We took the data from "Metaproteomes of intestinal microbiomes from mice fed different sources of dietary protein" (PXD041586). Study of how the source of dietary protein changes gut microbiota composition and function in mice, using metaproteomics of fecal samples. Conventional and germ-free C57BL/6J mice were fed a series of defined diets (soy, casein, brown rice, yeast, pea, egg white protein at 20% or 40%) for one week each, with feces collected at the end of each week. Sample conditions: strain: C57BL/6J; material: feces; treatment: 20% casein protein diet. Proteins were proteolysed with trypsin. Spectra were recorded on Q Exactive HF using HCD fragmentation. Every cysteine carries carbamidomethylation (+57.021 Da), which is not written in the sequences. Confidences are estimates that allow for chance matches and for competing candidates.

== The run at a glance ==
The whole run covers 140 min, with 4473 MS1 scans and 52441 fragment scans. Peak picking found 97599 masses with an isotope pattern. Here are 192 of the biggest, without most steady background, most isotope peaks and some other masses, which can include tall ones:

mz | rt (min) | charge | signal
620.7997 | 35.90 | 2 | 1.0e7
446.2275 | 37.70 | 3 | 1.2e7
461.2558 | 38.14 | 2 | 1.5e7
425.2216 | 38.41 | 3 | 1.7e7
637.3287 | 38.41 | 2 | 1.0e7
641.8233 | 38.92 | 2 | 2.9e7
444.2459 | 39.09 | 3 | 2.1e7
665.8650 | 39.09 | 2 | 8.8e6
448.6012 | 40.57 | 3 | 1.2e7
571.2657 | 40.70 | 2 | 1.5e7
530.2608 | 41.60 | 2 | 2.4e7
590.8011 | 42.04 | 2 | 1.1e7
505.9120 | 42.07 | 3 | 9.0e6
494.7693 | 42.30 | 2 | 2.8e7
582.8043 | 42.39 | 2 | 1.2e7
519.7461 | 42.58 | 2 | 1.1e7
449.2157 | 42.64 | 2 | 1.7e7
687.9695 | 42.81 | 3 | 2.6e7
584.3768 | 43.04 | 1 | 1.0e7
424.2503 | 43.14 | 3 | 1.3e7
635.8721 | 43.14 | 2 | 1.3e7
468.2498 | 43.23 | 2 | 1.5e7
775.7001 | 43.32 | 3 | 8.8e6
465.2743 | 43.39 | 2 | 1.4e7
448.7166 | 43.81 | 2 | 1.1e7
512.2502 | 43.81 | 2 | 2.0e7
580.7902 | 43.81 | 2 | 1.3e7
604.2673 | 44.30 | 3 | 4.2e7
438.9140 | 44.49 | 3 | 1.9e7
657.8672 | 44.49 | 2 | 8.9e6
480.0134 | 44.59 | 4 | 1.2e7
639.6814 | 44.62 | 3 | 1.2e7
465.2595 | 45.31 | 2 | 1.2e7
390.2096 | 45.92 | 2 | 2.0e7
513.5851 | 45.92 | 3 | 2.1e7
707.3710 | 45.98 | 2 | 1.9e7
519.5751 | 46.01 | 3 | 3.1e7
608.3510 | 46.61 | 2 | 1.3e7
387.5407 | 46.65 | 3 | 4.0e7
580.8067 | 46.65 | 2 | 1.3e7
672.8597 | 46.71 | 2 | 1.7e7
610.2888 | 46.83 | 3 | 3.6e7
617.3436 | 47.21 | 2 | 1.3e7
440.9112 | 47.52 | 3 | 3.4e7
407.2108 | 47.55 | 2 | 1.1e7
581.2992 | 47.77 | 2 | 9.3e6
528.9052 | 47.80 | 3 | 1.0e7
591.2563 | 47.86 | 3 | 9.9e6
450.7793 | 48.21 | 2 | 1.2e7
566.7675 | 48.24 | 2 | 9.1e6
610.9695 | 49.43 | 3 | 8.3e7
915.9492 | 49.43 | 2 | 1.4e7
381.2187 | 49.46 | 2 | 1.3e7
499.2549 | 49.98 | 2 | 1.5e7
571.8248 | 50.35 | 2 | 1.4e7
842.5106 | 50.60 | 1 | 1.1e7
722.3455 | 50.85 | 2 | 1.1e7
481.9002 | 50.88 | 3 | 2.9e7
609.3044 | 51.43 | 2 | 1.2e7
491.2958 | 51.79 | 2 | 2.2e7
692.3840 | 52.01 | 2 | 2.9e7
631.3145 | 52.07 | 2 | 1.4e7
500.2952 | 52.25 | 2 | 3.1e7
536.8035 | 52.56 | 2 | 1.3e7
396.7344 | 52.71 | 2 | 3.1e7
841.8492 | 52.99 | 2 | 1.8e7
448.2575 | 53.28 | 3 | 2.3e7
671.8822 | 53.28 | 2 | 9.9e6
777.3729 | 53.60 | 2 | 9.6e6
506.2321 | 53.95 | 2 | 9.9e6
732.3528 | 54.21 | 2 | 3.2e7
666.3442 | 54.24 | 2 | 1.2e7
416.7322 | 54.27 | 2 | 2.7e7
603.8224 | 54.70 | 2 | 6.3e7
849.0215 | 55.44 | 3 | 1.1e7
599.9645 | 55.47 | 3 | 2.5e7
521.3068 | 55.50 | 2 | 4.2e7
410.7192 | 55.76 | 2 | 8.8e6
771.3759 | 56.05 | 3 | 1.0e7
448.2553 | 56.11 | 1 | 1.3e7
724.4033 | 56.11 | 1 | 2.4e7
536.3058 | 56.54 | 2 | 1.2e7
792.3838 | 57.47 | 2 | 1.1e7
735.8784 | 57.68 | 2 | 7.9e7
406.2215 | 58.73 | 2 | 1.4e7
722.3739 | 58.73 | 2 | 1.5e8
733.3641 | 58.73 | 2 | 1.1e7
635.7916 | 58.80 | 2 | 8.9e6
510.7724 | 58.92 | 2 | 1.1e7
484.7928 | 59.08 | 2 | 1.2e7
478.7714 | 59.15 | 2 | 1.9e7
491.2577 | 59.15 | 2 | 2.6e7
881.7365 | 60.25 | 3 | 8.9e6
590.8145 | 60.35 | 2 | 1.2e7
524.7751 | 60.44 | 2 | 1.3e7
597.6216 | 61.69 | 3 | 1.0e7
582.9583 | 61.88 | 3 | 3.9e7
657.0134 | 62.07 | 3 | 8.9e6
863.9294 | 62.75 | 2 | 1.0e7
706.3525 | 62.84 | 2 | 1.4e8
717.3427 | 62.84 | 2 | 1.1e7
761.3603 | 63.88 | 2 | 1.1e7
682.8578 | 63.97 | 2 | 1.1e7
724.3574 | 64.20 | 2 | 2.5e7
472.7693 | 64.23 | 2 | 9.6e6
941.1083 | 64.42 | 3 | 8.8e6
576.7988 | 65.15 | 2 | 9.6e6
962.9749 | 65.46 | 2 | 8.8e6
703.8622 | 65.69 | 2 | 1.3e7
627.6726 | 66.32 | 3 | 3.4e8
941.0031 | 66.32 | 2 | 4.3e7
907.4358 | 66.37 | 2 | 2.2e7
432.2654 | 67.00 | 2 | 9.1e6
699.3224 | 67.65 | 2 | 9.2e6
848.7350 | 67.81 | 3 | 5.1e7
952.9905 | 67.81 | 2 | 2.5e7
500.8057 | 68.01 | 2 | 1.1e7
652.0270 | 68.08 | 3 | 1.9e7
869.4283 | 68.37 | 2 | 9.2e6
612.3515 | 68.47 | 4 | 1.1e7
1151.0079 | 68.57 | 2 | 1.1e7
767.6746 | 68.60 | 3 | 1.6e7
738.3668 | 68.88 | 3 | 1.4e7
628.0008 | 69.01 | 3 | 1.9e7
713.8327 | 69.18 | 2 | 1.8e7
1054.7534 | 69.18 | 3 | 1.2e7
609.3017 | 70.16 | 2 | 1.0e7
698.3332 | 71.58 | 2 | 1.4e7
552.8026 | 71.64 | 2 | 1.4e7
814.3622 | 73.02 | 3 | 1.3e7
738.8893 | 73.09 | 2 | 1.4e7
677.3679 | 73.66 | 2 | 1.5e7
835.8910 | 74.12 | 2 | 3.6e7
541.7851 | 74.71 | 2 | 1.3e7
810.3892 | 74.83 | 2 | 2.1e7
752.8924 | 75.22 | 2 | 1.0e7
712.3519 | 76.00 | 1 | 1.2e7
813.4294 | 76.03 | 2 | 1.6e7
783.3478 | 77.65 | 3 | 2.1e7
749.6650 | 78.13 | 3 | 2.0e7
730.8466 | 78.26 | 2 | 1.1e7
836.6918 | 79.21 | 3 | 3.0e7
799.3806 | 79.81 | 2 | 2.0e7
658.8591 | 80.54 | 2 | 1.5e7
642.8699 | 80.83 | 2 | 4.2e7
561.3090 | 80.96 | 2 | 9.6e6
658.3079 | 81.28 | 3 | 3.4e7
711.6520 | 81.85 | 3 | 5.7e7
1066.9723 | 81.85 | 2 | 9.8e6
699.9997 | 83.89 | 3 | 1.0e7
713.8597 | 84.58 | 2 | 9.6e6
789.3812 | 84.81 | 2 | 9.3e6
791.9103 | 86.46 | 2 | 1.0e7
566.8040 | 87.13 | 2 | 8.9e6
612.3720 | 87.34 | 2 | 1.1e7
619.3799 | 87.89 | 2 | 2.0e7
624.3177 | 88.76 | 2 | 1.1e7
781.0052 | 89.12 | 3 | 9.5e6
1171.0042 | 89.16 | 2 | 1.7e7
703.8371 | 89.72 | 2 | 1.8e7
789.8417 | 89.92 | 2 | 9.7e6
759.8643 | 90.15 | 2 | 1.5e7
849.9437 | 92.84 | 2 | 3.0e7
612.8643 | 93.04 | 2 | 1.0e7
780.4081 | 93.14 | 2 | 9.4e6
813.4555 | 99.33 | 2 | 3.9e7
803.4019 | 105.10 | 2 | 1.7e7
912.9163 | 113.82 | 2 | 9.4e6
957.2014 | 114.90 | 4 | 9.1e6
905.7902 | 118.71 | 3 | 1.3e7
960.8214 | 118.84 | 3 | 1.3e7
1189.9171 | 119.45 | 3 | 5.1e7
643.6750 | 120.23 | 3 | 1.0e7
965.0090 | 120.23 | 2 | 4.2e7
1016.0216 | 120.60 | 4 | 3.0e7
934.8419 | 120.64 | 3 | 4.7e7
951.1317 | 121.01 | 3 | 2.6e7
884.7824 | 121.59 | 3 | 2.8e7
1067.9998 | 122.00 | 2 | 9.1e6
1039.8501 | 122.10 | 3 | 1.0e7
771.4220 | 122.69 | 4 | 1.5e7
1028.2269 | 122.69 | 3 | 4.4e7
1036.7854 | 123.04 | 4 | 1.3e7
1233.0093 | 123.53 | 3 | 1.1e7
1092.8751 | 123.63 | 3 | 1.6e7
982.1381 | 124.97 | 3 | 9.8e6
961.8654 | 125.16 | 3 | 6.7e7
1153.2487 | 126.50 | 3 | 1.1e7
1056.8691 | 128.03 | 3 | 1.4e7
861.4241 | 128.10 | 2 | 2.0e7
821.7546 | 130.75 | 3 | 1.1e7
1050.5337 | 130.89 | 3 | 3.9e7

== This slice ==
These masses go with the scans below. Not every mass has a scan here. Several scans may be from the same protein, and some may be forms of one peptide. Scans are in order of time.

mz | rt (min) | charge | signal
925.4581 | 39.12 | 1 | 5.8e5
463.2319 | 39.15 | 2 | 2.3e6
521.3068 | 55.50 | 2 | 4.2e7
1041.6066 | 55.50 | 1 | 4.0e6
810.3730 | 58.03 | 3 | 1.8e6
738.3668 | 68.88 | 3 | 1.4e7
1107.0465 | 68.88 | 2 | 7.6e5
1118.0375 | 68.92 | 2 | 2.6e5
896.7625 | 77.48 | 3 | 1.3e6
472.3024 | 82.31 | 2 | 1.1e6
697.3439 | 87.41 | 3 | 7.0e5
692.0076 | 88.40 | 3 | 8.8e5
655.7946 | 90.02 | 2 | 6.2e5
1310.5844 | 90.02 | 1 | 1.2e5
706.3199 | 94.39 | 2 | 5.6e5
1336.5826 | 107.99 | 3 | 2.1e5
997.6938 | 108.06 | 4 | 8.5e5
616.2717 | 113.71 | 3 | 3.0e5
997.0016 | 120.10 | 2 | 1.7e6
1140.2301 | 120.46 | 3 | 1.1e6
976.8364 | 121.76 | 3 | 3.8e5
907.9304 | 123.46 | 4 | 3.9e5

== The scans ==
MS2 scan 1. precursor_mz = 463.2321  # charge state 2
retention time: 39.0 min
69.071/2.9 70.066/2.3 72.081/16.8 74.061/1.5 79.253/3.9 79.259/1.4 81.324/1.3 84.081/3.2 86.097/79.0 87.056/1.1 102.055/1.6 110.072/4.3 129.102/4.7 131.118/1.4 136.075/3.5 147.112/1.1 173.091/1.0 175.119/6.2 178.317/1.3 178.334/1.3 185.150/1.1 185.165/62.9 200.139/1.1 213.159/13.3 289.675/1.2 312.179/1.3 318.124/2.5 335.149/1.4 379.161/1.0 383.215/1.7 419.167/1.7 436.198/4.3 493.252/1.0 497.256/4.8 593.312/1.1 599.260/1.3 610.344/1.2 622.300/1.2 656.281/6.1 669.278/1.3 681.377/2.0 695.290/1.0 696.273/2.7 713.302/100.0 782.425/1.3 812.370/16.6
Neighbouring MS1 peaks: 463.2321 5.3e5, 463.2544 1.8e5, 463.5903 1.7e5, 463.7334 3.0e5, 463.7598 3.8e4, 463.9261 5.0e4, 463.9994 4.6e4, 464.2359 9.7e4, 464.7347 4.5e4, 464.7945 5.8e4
Suggested sequence: IVGGYTCR 0.99
From: Anionic trypsin-2 (Prss2, P07146, Mus musculus) (or a close relative)
Fragment ions:
72.081 → imm(V)
74.061 → imm(T)
86.097 → imm(L/I)
136.075 → imm(Y)
175.119 → y1
185.165 → a2
213.159 → b2
318.124 → y2-NH3
335.149 → y2
379.161 → internal GGYT
419.167 → y3-NH3
436.198 → y3
599.260 → y4
656.281 → y5
695.290 → y6-H2O
696.273 → y6-NH3
713.302 → y6
812.370 → y7

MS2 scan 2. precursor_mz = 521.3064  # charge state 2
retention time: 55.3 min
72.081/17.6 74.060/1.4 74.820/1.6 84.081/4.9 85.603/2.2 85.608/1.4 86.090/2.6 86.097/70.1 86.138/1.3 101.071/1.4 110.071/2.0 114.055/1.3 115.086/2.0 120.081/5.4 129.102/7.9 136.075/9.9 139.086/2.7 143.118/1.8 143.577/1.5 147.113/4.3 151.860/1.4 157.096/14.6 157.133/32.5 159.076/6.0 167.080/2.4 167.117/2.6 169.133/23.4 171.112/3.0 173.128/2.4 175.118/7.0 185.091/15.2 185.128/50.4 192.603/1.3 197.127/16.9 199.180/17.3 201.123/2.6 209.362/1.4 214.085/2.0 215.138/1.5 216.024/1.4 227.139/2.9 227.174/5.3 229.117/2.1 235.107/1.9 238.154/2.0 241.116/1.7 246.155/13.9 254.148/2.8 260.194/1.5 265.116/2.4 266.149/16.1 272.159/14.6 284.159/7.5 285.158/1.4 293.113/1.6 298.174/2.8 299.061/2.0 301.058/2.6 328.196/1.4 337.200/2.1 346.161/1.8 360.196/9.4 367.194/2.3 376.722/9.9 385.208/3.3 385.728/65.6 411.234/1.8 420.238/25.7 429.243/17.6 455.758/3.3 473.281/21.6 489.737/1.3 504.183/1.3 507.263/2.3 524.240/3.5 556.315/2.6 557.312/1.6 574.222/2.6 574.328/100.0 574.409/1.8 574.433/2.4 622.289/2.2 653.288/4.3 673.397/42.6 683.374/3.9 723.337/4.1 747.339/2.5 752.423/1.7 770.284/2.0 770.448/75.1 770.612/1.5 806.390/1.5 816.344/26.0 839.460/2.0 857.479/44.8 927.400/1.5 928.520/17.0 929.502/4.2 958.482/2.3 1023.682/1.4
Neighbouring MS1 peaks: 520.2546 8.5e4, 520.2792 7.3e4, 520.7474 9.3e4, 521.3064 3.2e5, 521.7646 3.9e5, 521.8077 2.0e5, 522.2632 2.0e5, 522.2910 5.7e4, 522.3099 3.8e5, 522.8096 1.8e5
Suggested sequence: LASPVTLNAR 0.99
From: Anionic trypsin-2 (Prss2, P07146, Mus musculus) (or a close relative)
Fragment ions:
72.081 → imm(V)
74.060 → imm(T)
86.097 → imm(L/I)
157.096 → internal SP-CO
157.133 → a2
159.076 → internal AS
167.080 → internal SP-H2O
167.117 → b2-H2O
169.133 → internal PV-CO
173.128 → internal VT-CO
175.118 → y1
185.091 → internal SP
185.128 → b2
197.127 → internal PV
201.123 → internal VT
215.138 → internal TL
246.155 → y2
254.148 → b3-H2O
266.149 → internal SPV-H2O
272.159 → b3
284.159 → internal SPV
298.174 → internal PVT
328.196 → y6-H2O(2+)
337.200 → y6(2+)
360.196 → y3
376.722 → y7-H2O(2+)
385.208 → internal SPVT
385.728 → y7(2+)
420.238 → y8-H2O(2+)
429.243 → y8(2+)
455.758 → y9-H2O(2+)
473.281 → y4
556.315 → y5-H2O
574.328 → y5
673.397 → y6
770.448 → y7
857.479 → y8
928.520 → y9

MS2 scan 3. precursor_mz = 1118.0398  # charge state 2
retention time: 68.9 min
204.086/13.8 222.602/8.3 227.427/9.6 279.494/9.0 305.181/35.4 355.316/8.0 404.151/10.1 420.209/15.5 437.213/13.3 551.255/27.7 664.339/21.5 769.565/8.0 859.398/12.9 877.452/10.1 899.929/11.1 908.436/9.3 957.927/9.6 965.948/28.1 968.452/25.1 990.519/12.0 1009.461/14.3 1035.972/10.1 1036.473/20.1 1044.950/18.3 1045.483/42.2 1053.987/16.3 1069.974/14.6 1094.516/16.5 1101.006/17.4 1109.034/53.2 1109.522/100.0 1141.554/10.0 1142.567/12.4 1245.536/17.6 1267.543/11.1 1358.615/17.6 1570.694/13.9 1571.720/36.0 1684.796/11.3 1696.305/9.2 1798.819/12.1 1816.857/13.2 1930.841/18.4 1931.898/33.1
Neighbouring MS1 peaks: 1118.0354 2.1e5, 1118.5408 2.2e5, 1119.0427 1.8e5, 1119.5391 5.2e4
Suggested sequence: LGEHNINVLEGNEQFVDSAK and a sodium ion in place of a proton (+21.982 Da), position not fixed by the fragments 0.90
From: Anionic trypsin-2 (Prss2, P07146, Mus musculus)
Fragment ions:
305.181 → y3
420.209 → y4
437.213 → b4
551.255 → b5
664.339 → b6
877.452 → b8
899.929 → y16(2+)
908.436 → b16(2+)
965.948 → b17(2+)
968.452 → y17(2+)
990.519 → b9
1009.461 → b18(2+)
1035.972 → b19-H2O(2+)
1036.473 → b19-NH3(2+)
1094.516 → y10
1109.034 → prec-H2O(2+)
1109.522 → prec-NH3(2+)
1141.554 → b10
1142.567 → b10+i
1245.536 → y11
1358.615 → y12
1571.720 → y14
1684.796 → y15
1798.819 → b16-NH3

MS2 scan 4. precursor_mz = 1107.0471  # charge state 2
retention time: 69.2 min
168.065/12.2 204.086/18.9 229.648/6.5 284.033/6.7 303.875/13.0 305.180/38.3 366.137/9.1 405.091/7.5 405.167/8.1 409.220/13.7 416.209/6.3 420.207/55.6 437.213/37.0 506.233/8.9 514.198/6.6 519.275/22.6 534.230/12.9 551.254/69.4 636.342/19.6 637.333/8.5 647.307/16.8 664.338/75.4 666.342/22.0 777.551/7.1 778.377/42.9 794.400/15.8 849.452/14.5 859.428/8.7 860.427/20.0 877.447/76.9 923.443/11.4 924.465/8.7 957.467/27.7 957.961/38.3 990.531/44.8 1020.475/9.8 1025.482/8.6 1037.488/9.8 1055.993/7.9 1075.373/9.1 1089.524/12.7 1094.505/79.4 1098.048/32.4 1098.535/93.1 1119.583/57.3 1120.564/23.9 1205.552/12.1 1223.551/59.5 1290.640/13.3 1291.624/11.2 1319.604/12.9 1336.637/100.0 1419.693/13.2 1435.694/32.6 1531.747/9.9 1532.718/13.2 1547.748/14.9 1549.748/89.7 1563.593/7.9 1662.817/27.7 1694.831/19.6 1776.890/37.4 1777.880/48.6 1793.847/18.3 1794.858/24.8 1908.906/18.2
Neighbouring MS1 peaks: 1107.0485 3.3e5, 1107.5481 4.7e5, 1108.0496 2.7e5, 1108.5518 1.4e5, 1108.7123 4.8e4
Compared with scan 3, the neutral mass is about 21.99 Da lighter. Shared peaks include that scan's b4, b5, b6, b8, b9, y3, y4 and y10. Moved by the same mass: that scan's b10 to 1119.583, y11 to 1223.551, y12 to 1336.637, y14 to 1549.748, y15 to 1662.817.
Suggested sequence: LGEHNINVLEGNEQFVDSAK 0.99
From: Anionic trypsin-2 (Prss2, P07146, Mus musculus)
Fragment ions:
305.180 → y3
409.220 → a4
420.207 → y4
437.213 → b4
519.275 → y5
534.230 → b5-NH3
551.254 → b5
636.342 → a6
647.307 → b6-NH3
664.338 → b6
666.342 → y6
778.377 → b7
794.400 → y7
849.452 → a8
859.428 → b8-H2O
860.427 → b8-NH3
877.447 → b8
923.443 → y8
957.467 → y17(2+)
957.961 → y17(2+)+i
990.531 → b9
1025.482 → b19-NH3(2+)
1037.488 → y9
1094.505 → y10
1098.048 → prec-H2O(2+)
1098.535 → prec-NH3(2+)
1119.583 → b10
1205.552 → y11-H2O
1223.551 → y11
1290.640 → b12
1319.604 → y12-NH3
1336.637 → y12
1419.693 → b13
1435.694 → y13
1531.747 → y14-H2O
1532.718 → y14-NH3
1547.748 → b14
1549.748 → y14
1662.817 → y15
1776.890 → y16
1777.880 → y16+i
1908.906 → b17

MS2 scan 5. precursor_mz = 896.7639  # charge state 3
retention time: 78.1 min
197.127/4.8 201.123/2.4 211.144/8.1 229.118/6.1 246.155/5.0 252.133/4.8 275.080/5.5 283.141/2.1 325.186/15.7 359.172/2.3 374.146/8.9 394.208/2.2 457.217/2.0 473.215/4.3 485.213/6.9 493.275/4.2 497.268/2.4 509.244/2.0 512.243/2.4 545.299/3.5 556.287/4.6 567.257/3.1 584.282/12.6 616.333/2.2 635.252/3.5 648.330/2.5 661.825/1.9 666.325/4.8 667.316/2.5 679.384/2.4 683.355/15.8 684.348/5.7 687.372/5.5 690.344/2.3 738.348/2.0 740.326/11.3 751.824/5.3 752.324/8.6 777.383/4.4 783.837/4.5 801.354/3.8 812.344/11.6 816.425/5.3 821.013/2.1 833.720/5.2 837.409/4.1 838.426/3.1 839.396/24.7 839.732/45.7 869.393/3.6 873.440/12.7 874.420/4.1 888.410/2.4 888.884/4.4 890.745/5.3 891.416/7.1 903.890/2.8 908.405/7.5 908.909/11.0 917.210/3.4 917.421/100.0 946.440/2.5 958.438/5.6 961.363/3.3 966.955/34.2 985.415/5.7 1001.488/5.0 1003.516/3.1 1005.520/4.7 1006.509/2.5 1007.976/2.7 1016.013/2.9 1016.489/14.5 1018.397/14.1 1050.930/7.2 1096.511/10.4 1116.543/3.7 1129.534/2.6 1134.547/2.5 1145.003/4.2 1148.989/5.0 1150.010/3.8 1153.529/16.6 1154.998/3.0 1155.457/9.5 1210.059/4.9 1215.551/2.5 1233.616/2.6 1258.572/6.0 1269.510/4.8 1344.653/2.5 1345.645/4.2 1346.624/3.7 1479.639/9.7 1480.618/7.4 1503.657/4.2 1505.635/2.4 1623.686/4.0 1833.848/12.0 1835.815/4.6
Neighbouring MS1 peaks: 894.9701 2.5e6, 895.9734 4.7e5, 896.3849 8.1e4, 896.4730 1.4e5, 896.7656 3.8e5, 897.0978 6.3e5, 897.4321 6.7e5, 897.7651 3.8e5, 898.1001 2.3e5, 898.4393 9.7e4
Suggested sequence: ATPLNCVVPLGSPLNHGCGTMYSSR 0.99
From: Keratin-associated protein 7-1 (Krtap7-1, Q9D3I6, Mus musculus) (or a close relative), a common contaminant
Fragment ions:
197.127 → internal VP
211.144 → internal PL
252.133 → b3-H2O
275.080 → internal NC
325.186 → internal PLN
359.172 → internal CVV
374.146 → internal NCV
473.215 → internal NCVV
485.213 → internal PLNC
497.268 → b5
512.243 → y4
584.282 → internal PLNCV
635.252 → y11(2+)
683.355 → internal PLNCVV
738.348 → b7-H2O
740.326 → y13(2+)
783.837 → y14(2+)
801.354 → y7
812.344 → y15(2+)
837.409 → b8-H2O
838.426 → b8-NH3
839.396 → y23(3+)
839.732 → y23(3+)+i
890.745 → prec-H2O(3+)
908.405 → y17-H2O(2+)
908.909 → y17-NH3(2+)
917.421 → y17(2+)
958.438 → y18-NH3(2+)
961.363 → y8
966.955 → y18(2+)
1007.976 → y19-NH3(2+)
1016.489 → y19(2+)
1018.397 → y9
1096.511 → y20(2+)
1145.003 → y21-NH3(2+)
1153.529 → y21(2+)
1155.457 → y10
1210.059 → y22(2+)
1258.572 → y23(2+)
1269.510 → y11
1479.639 → y13
1623.686 → y15
1833.848 → y17

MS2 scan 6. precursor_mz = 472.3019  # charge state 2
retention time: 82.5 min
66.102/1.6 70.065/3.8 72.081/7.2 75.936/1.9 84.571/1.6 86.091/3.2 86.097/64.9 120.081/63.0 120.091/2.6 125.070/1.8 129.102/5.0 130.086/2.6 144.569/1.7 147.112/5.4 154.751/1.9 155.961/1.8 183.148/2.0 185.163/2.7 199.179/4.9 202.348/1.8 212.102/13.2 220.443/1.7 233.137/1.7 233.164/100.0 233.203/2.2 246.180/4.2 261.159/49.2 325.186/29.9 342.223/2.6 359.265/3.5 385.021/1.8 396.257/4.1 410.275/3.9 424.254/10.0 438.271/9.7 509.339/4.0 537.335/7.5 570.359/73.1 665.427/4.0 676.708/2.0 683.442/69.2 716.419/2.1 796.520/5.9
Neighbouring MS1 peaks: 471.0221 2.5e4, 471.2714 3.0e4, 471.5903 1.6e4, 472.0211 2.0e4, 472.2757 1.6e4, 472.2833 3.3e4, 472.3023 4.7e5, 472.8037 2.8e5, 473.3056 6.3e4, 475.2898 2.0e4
Suggested sequence: FIIPNIVK 0.90
From: L-lactate dehydrogenase A chain (Ldha, P06151, Mus musculus)
Fragment ions:
70.065 → imm(P)
72.081 → imm(V)
86.097 → imm(L/I)
120.081 → imm(F)
129.102 → y1-H2O
130.086 → y1-NH3
147.112 → y1
212.102 → internal PN
233.164 → a2
246.180 → y2
261.159 → b2
325.186 → internal IPN
342.223 → y6(2+)
359.265 → y3
424.254 → internal PNIV
438.271 → internal IIPN
570.359 → y5
683.442 → y6
796.520 → y7

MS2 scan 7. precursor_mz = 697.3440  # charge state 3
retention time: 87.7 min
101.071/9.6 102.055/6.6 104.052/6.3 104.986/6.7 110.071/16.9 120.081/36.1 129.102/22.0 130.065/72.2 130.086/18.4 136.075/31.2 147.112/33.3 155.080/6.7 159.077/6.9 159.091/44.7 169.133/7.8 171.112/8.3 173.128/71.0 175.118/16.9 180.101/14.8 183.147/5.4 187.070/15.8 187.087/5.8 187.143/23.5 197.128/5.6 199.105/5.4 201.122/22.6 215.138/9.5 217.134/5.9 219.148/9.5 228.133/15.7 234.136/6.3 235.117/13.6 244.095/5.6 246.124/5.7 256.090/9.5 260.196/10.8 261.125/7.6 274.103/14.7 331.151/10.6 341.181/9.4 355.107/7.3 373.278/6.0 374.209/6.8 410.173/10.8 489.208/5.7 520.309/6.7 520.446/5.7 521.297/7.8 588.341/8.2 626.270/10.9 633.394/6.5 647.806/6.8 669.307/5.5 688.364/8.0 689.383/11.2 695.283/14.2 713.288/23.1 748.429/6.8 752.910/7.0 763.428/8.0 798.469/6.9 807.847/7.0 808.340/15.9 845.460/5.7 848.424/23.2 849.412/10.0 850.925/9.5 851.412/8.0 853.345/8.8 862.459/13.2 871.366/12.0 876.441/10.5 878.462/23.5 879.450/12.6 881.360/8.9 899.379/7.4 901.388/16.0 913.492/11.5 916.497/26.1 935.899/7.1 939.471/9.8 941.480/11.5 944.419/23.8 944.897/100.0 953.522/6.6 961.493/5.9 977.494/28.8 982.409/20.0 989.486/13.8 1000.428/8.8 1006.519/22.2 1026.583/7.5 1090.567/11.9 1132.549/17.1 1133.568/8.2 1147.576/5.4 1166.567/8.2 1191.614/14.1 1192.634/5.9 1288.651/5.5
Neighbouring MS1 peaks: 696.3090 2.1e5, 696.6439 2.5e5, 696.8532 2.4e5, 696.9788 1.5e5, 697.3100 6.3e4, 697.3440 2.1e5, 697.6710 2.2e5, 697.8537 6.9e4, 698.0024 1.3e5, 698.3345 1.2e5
Suggested sequence: HPNYNSWTLDNDIM[Oxidation]LIK 0.90
From: Anionic trypsin-2 (Prss2, P07146, Mus musculus)
Fragment ions:
104.052 → imm(M)
110.071 → imm(H)
129.102 → y1-H2O
130.086 → y1-NH3
136.075 → imm(Y)
147.112 → y1
159.091 → imm(W)
187.143 → y3(2+)
235.117 → b2
260.196 → y2
331.151 → b3-H2O
373.278 → y3
374.209 → internal IM[Oxidation]L
489.208 → internal PNYN
520.309 → y4
626.270 → b5
633.394 → y5
695.283 → b6-H2O
713.288 → b6
748.429 → y6
798.469 → y7-CH4SO
845.460 → y7-NH3
862.459 → y7
881.360 → b7-H2O
899.379 → b7
913.492 → y8-CH4SO
977.494 → y8
982.409 → b8-H2O
1000.428 → b8
1026.583 → y9-CH4SO
1090.567 → y9
1191.614 → y10

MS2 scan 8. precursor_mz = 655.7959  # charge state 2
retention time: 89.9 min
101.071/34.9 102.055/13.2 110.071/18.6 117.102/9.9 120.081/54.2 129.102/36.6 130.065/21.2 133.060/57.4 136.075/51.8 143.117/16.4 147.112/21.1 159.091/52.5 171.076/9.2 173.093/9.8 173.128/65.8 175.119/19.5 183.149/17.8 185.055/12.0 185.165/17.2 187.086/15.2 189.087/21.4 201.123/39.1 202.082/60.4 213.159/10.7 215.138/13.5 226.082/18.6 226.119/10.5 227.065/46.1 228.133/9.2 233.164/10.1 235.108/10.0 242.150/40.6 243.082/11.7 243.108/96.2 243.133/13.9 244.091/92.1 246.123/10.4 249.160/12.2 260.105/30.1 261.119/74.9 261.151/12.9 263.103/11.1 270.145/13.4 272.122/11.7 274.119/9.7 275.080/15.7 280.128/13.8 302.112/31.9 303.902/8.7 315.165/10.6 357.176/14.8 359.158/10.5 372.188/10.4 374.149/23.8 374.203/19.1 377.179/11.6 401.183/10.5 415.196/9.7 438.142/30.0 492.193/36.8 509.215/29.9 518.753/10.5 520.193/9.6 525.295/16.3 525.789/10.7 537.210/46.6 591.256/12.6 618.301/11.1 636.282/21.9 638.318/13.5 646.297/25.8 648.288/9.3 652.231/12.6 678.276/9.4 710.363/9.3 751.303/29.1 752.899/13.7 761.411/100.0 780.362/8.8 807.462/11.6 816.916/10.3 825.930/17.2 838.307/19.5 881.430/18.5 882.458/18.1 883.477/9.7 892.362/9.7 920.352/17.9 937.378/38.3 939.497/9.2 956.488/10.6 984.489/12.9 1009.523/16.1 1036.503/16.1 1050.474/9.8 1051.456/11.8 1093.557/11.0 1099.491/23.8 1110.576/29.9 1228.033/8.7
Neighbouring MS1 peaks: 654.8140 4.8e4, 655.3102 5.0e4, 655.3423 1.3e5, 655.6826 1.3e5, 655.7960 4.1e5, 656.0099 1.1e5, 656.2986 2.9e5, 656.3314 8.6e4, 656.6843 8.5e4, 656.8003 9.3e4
Suggested sequence: VCNYVDWIQN 0.99
From: Anionic trypsin-2 (Prss2, P07146, Mus musculus) (or a close relative)
Fragment ions:
101.071 → imm(Q)
133.060 → y1
136.075 → imm(Y)
159.091 → imm(W)
243.108 → y2-H2O
244.091 → y2-NH3
260.105 → b2
261.119 → y2
357.176 → y3-NH3
374.149 → b3
374.203 → y3
377.179 → internal NYV
401.183 → internal VDW
415.196 → internal DWI
438.142 → internal CNY
509.215 → a4
520.193 → b4-NH3
537.210 → b4
636.282 → b5
751.303 → b6
920.352 → b7-NH3
937.378 → b7
1050.474 → b8

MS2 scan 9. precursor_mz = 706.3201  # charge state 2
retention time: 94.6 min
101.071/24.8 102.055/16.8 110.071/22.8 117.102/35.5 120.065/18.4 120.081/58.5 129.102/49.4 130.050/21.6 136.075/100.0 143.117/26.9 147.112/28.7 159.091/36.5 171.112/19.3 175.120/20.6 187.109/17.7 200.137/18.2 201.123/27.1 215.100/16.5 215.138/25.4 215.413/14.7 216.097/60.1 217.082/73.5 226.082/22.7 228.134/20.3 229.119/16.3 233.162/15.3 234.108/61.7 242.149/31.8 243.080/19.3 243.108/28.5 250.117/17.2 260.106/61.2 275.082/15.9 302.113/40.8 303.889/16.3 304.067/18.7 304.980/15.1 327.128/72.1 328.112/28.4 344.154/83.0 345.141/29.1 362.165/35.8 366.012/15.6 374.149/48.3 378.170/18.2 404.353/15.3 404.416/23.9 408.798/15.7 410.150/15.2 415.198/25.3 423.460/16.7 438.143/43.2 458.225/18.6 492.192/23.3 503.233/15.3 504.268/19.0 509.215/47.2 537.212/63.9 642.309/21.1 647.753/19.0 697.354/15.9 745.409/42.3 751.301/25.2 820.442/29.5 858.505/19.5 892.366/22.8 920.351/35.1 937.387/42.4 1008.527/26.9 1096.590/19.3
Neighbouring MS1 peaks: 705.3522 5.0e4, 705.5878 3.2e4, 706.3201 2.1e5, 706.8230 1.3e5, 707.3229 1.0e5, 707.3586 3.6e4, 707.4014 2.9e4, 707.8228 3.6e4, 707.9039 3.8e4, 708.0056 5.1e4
Compared with scan 8, this peptide measures about 101.05 Da heavier. Shared peaks include that scan's b2, b3, b4, b6 and b7. Shifted by that mass: scan 8's y1 to 234.108 (y2 here), y2 to 362.165 (y3 here).
Suggested sequence: VCNYVDWIQNT 0.99
From: Anionic trypsin-2 (Prss2, P07146, Mus musculus) (or a close relative)
Fragment ions:
101.071 → imm(Q)
102.055 → y1-H2O
120.065 → y1
136.075 → imm(Y)
159.091 → imm(W)
216.097 → y2-H2O
217.082 → y2-NH3
234.108 → y2
260.106 → b2
344.154 → y3-H2O
345.141 → y3-NH3
362.165 → y3
374.149 → b3
415.198 → internal DWI
438.143 → internal CNY
458.225 → y4-NH3
509.215 → a4
537.212 → b4
751.301 → b6
920.351 → b7-NH3
937.387 → b7

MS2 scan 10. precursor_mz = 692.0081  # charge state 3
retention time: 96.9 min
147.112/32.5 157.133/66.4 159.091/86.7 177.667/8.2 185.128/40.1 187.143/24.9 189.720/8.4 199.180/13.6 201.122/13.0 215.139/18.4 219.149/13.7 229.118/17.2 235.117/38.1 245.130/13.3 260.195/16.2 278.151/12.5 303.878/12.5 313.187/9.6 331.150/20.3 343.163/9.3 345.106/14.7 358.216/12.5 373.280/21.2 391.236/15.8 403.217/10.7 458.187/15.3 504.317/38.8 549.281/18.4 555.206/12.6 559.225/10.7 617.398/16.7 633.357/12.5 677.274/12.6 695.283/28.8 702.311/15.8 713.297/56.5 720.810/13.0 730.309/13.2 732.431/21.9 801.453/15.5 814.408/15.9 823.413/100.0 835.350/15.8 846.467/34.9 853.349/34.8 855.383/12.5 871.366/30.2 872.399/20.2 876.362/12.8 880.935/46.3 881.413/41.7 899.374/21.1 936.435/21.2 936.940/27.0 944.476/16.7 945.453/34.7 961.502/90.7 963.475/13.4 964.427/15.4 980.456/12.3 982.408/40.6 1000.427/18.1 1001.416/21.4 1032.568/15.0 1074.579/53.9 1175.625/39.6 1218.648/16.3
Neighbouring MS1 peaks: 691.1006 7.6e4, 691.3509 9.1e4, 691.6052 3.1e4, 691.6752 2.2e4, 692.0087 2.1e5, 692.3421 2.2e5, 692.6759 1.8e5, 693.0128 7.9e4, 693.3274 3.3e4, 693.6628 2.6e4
Against scan 7, this peptide measures about 16.01 Da lighter. Recurring here: scan 7's b2, b6, b7, b8, y1, y2, y3 and y3(2+). Shifted by that mass: that scan's y5 to 617.398, y6 to 732.431, y7 to 846.467, y8 to 961.502, y9 to 1074.579.
Suggested sequence: HPNYNSWTLDNDIMLIK 0.99
From: Anionic trypsin-2 (Prss2, P07146, Mus musculus)
Fragment ions:
147.112 → y1
159.091 → imm(W)
187.143 → y3(2+)
201.122 → internal LD-CO
215.139 → internal TL
229.118 → internal LD
235.117 → b2
245.130 → internal IM
260.195 → y2
331.150 → b3-H2O
358.216 → internal IML
373.280 → y3
458.187 → internal LDND
504.317 → y4
617.398 → y5
695.283 → b6-H2O
713.297 → b6
732.431 → y6
846.467 → y7
899.374 → b7
944.476 → y8-NH3
961.502 → y8
982.408 → b8-H2O
1000.427 → b8
1074.579 → y9
1175.625 → y10

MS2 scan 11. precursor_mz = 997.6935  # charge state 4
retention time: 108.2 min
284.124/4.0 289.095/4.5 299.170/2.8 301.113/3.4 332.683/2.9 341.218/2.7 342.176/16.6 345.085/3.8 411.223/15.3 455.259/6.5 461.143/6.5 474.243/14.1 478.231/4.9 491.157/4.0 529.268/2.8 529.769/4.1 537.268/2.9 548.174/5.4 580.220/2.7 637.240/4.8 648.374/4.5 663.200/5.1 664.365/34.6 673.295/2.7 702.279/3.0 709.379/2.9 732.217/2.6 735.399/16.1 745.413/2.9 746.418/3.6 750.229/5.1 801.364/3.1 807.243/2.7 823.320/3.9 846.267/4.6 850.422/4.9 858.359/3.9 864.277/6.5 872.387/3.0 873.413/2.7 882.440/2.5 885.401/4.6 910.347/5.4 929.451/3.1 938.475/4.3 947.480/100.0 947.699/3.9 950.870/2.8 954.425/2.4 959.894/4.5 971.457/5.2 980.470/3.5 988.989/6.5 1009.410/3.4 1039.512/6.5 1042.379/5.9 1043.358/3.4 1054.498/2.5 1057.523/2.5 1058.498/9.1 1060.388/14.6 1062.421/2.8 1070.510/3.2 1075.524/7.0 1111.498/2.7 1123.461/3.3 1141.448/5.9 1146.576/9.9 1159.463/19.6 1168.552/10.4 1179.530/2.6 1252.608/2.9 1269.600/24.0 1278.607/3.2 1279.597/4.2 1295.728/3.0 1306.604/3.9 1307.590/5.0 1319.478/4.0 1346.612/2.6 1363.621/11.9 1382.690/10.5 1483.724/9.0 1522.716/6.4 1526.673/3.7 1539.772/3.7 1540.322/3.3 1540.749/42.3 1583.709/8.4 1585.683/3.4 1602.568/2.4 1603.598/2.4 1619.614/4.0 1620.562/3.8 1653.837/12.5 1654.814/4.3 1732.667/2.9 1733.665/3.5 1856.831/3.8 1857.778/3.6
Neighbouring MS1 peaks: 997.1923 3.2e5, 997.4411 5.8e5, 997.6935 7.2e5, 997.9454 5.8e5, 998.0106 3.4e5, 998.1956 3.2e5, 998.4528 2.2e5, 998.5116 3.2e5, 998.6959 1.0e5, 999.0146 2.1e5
Suggested sequence: DSCQGDSGGPVVCNGELQGIVSWGYGCALADNPGVYTK 0.90
From: a variant or close relative of Anionic trypsin-2 (Prss2, P07146, Mus musculus)
Fragment ions:
289.095 → internal GCA
299.170 → internal LQG
301.113 → internal QGD
332.683 → y6(2+)
345.085 → b3-H2O
411.223 → y3
461.143 → internal CQGD
491.157 → b4
548.174 → b5
663.200 → b6
664.365 → y6
732.217 → b7-H2O
750.229 → b7
807.243 → b8
846.267 → b9-H2O
864.277 → b9
1042.379 → b11-H2O
1043.358 → b11-NH3
1060.388 → b11
1141.448 → b12-H2O
1159.463 → b12
1269.600 → y24-NH3(2+)
1319.478 → b13
1602.568 → b16-NH3
1619.614 → b16
1732.667 → b17
1733.665 → b17+i

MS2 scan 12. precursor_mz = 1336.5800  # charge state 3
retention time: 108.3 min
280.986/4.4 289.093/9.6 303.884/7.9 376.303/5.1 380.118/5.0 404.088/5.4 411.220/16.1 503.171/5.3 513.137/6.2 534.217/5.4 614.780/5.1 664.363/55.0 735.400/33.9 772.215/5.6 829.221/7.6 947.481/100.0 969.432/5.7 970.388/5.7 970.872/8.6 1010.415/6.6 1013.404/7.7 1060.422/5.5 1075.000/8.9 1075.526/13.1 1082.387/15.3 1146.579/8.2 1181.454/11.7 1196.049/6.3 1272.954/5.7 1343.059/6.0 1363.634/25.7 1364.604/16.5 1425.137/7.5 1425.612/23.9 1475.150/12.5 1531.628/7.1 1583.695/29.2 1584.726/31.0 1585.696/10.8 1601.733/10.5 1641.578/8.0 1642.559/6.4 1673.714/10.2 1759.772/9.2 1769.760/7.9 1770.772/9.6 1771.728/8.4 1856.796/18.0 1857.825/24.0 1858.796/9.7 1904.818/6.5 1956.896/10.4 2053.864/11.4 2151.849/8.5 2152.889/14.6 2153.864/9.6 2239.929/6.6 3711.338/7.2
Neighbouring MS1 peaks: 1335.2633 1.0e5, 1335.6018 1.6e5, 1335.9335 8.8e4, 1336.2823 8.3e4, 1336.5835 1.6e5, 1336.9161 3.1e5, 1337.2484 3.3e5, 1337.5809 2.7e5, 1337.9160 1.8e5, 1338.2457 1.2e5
Suggested sequence: DSCQGDSGGPVVCNGELQGIVSWGYGCAQPDAPGVYTK with a sodium ion in place of a proton (+21.982 Da) (unlocalised) 0.40
From: Anionic trypsin-2 (Prss2, P07146, Mus musculus), if the peptide is right
Fragment ions:
289.093 → internal CQ
411.220 → y3
513.137 → b4
664.363 → y6
735.400 → y7
772.215 → b7
947.481 → y9
969.432 → y18-H2O(2+)
1075.526 → y10
1082.387 → b11
1146.579 → y11
1181.454 → b12
1363.634 → y13
1583.695 → y15
1641.578 → b16
1769.760 → y16
1770.772 → y16+i
1856.796 → y17

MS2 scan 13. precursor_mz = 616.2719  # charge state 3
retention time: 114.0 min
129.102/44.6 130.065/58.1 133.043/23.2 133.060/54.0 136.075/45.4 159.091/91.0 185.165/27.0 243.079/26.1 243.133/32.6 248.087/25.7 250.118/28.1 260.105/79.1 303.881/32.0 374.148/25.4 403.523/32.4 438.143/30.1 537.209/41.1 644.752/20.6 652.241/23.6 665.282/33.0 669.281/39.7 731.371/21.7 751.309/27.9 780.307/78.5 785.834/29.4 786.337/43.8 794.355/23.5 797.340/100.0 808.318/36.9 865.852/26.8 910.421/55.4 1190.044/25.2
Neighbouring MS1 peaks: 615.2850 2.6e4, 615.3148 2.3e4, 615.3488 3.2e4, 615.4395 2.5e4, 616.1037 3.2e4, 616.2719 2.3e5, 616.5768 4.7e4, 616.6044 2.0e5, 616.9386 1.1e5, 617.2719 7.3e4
Compared with scan 9, the neutral mass is about 435.17 Da heavier. The peaks in common include scan 9's b2, b3, b4 and b6. Moved by the same mass: that scan's y2 to 669.281 (y6 here), y3 to 797.340 (y7 here).
Suggested sequence: VCNYVDWIQNTIADN with a sodium ion in place of a proton (+21.982 Da) (unlocalised) 0.90
From: Anionic trypsin-2 (Prss2, P07146, Mus musculus)
Fragment ions:
133.043 → imm(C(cam))
133.060 → y1
136.075 → imm(Y)
159.091 → imm(W)
260.105 → b2
374.148 → b3
438.143 → internal CNY
537.209 → b4
669.281 → y6
751.309 → b6
780.307 → y7-NH3
797.340 → y7
910.421 → y8

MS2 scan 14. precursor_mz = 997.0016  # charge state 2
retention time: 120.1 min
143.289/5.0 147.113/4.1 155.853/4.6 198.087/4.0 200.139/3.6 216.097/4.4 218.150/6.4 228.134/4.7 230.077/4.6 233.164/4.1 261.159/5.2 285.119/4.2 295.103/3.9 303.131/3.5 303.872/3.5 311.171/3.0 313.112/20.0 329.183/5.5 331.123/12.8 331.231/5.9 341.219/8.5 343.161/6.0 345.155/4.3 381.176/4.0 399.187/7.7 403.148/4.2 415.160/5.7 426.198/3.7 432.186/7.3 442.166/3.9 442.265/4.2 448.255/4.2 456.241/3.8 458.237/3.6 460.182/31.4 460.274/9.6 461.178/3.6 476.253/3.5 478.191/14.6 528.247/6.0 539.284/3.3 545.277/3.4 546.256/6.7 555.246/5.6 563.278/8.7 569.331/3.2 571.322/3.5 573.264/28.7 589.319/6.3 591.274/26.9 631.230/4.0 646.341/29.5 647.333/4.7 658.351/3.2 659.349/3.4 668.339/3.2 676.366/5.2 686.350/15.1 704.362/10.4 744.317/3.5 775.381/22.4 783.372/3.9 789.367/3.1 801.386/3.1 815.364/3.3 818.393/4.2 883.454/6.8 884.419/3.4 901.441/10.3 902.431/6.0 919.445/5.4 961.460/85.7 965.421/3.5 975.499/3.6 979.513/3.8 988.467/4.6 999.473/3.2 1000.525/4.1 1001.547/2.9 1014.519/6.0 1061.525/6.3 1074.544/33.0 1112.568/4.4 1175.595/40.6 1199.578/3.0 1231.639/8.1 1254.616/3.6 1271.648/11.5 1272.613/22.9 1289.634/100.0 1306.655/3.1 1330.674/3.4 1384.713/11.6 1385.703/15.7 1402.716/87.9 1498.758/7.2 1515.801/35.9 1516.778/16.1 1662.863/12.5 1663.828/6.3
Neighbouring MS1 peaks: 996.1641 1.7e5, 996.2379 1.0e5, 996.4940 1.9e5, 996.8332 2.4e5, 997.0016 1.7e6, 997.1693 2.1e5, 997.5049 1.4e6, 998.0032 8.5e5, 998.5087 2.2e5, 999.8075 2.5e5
Suggested sequence: AFDSGIIPMEFVNKM[Oxidation]KK with a sodium ion in place of a proton (+21.982 Da); the site is not settled 0.35
From: ATP-citrate synthase (Acly, Q91V92, Mus musculus), if the peptide is right
Fragment ions:
147.113 → y1
460.182 → b5-H2O
478.191 → b5
563.278 → a6
573.264 → b6-H2O
591.274 → b6
676.366 → a7
686.350 → b7-H2O
704.362 → b7
1272.613 → y10-NH3
1289.634 → y10
1384.713 → y11-H2O
1385.703 → y11-NH3
1402.716 → y11
1498.758 → y12-NH3
1515.801 → y12

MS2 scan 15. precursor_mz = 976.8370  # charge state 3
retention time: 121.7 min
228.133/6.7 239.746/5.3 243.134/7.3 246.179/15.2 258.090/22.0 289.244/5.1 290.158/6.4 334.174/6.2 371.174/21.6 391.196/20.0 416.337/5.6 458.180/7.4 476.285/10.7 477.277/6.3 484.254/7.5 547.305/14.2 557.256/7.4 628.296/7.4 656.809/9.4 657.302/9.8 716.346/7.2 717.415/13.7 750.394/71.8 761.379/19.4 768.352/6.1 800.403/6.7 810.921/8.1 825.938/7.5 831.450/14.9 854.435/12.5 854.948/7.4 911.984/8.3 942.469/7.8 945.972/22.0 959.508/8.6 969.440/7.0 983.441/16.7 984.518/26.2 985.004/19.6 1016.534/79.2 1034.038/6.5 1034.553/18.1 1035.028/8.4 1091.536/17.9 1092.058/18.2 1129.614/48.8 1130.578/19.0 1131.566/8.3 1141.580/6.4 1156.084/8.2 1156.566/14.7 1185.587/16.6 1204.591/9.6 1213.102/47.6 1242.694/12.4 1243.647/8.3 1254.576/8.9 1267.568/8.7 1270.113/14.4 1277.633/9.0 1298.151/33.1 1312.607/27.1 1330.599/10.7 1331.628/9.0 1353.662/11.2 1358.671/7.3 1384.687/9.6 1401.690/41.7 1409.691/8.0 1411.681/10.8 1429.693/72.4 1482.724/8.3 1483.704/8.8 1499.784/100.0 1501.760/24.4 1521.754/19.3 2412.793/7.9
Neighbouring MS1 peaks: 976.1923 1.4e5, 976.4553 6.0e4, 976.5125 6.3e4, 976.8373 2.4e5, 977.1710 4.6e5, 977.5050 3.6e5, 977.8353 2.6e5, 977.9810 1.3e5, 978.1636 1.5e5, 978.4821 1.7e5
Suggested sequence: no peptide assigned

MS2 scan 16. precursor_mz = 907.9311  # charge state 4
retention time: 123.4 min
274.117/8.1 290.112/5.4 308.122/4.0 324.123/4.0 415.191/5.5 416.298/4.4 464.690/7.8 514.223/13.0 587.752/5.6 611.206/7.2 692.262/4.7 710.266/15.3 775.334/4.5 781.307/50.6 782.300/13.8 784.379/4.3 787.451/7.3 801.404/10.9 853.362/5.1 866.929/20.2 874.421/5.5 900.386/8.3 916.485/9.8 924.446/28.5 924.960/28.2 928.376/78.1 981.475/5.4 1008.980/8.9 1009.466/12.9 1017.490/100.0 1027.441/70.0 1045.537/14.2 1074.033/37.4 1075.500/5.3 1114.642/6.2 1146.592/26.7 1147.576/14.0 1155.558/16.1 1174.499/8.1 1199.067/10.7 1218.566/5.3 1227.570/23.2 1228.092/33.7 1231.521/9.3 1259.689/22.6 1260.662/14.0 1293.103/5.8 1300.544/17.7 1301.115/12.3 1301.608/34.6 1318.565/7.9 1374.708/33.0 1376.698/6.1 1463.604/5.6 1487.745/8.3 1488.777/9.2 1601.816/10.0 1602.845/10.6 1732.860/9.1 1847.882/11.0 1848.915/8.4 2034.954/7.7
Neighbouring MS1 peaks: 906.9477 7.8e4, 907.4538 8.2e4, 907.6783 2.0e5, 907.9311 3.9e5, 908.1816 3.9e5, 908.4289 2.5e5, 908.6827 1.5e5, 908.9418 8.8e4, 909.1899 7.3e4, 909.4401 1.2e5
Suggested sequence: ADHGDDVAFVFGSYLWDMNLDLTEEEELLKR via the M+1 peak 0.99
From: Pyrethroid hydrolase Ces2a (Ces2a, Q8QZR3, Mus musculus)
Fragment ions:
290.112 → internal GSY-H2O
308.122 → internal GSY
324.123 → b3
415.191 → internal LWD
416.298 → y3
464.690 → b9(2+)
514.223 → b10(2+)
587.752 → b11(2+)
611.206 → b6
692.262 → b7-H2O
710.266 → b7
781.307 → b8
787.451 → y6
801.404 → y13(2+)
866.929 → y14(2+)
916.485 → y7
924.446 → y15(2+)
928.376 → b9
1008.980 → y16-NH3(2+)
1017.490 → y16(2+)
1027.441 → b10
1045.537 → y8
1074.033 → y17(2+)
1146.592 → y9
1155.558 → y18(2+)
1174.499 → b11
1199.067 → y19(2+)
1218.566 → y20-H2O(2+)
1227.570 → y20(2+)
1231.521 → b12
1259.689 → y10
1300.544 → b13-H2O
1301.115 → y21(2+)
1301.608 → y21(2+)+i
1318.565 → b13
1374.708 → y11
1463.604 → b14-H2O
1601.816 → y13
1732.860 → y14
1847.882 → y15

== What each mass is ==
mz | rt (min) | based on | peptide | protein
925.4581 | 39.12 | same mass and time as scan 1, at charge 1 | IVGGYTCR | Prss2 (or a close relative)
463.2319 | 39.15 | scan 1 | IVGGYTCR | Prss2 (or a close relative)
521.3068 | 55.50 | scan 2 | LASPVTLNAR | Prss2 (or a close relative)
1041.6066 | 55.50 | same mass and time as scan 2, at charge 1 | LASPVTLNAR | Prss2 (or a close relative)
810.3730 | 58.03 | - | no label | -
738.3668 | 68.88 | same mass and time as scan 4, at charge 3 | LGEHNINVLEGNEQFVDSAK | Prss2
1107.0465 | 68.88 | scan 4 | LGEHNINVLEGNEQFVDSAK | Prss2
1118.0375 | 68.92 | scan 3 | LGEHNINVLEGNEQFVDSAK plus a sodium ion in place of a proton (+21.982 Da), site not determined | Prss2
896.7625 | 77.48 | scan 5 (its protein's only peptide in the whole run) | ATPLNCVVPLGSPLNHGCGTMYSSR | Krtap7-1 (or a close relative), a contaminant (rests on one peptide)
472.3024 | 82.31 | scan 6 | FIIPNIVK | Ldha
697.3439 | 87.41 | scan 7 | HPNYNSWTLDNDIM[Oxidation]LIK | Prss2
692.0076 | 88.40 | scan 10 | HPNYNSWTLDNDIMLIK | Prss2
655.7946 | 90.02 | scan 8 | VCNYVDWIQN | Prss2 (or a close relative)
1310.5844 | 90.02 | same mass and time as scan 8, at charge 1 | VCNYVDWIQN | Prss2 (or a close relative)
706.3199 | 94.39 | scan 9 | VCNYVDWIQNT | Prss2 (or a close relative)
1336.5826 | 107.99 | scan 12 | DSCQGDSGGPVVCNGELQGIVSWGYGCAQPDAPGVYTK plus a sodium ion in place of a proton (+21.982 Da), site not determined (only a guess) | Prss2, if the peptide is right
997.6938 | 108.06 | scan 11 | DSCQGDSGGPVVCNGELQGIVSWGYGCALADNPGVYTK | a variant or close relative of Prss2
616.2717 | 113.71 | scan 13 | VCNYVDWIQNTIADN + a sodium ion in place of a proton (+21.982 Da) (site open) | Prss2
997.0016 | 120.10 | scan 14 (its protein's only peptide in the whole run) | AFDSGIIPMEFVNKM[Oxidation]KK plus a sodium ion in place of a proton (+21.982 Da), site not determined (only a guess) | Acly, if the peptide is right (rests on one peptide)
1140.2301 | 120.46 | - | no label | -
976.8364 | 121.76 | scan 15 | no label | -
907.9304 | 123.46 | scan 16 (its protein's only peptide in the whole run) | ADHGDDVAFVFGSYLWDMNLDLTEEEELLKR via the M+1 peak | Ces2a (rests on one peptide)

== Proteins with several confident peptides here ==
- Scans 1, 2, 3, 4, 7, 8, 9, 10, 11 and 13: 8 peptides of Anionic trypsin-2 (Prss2, P07146, Mus musculus) or of its close relatives. Scan 12 may belong here too.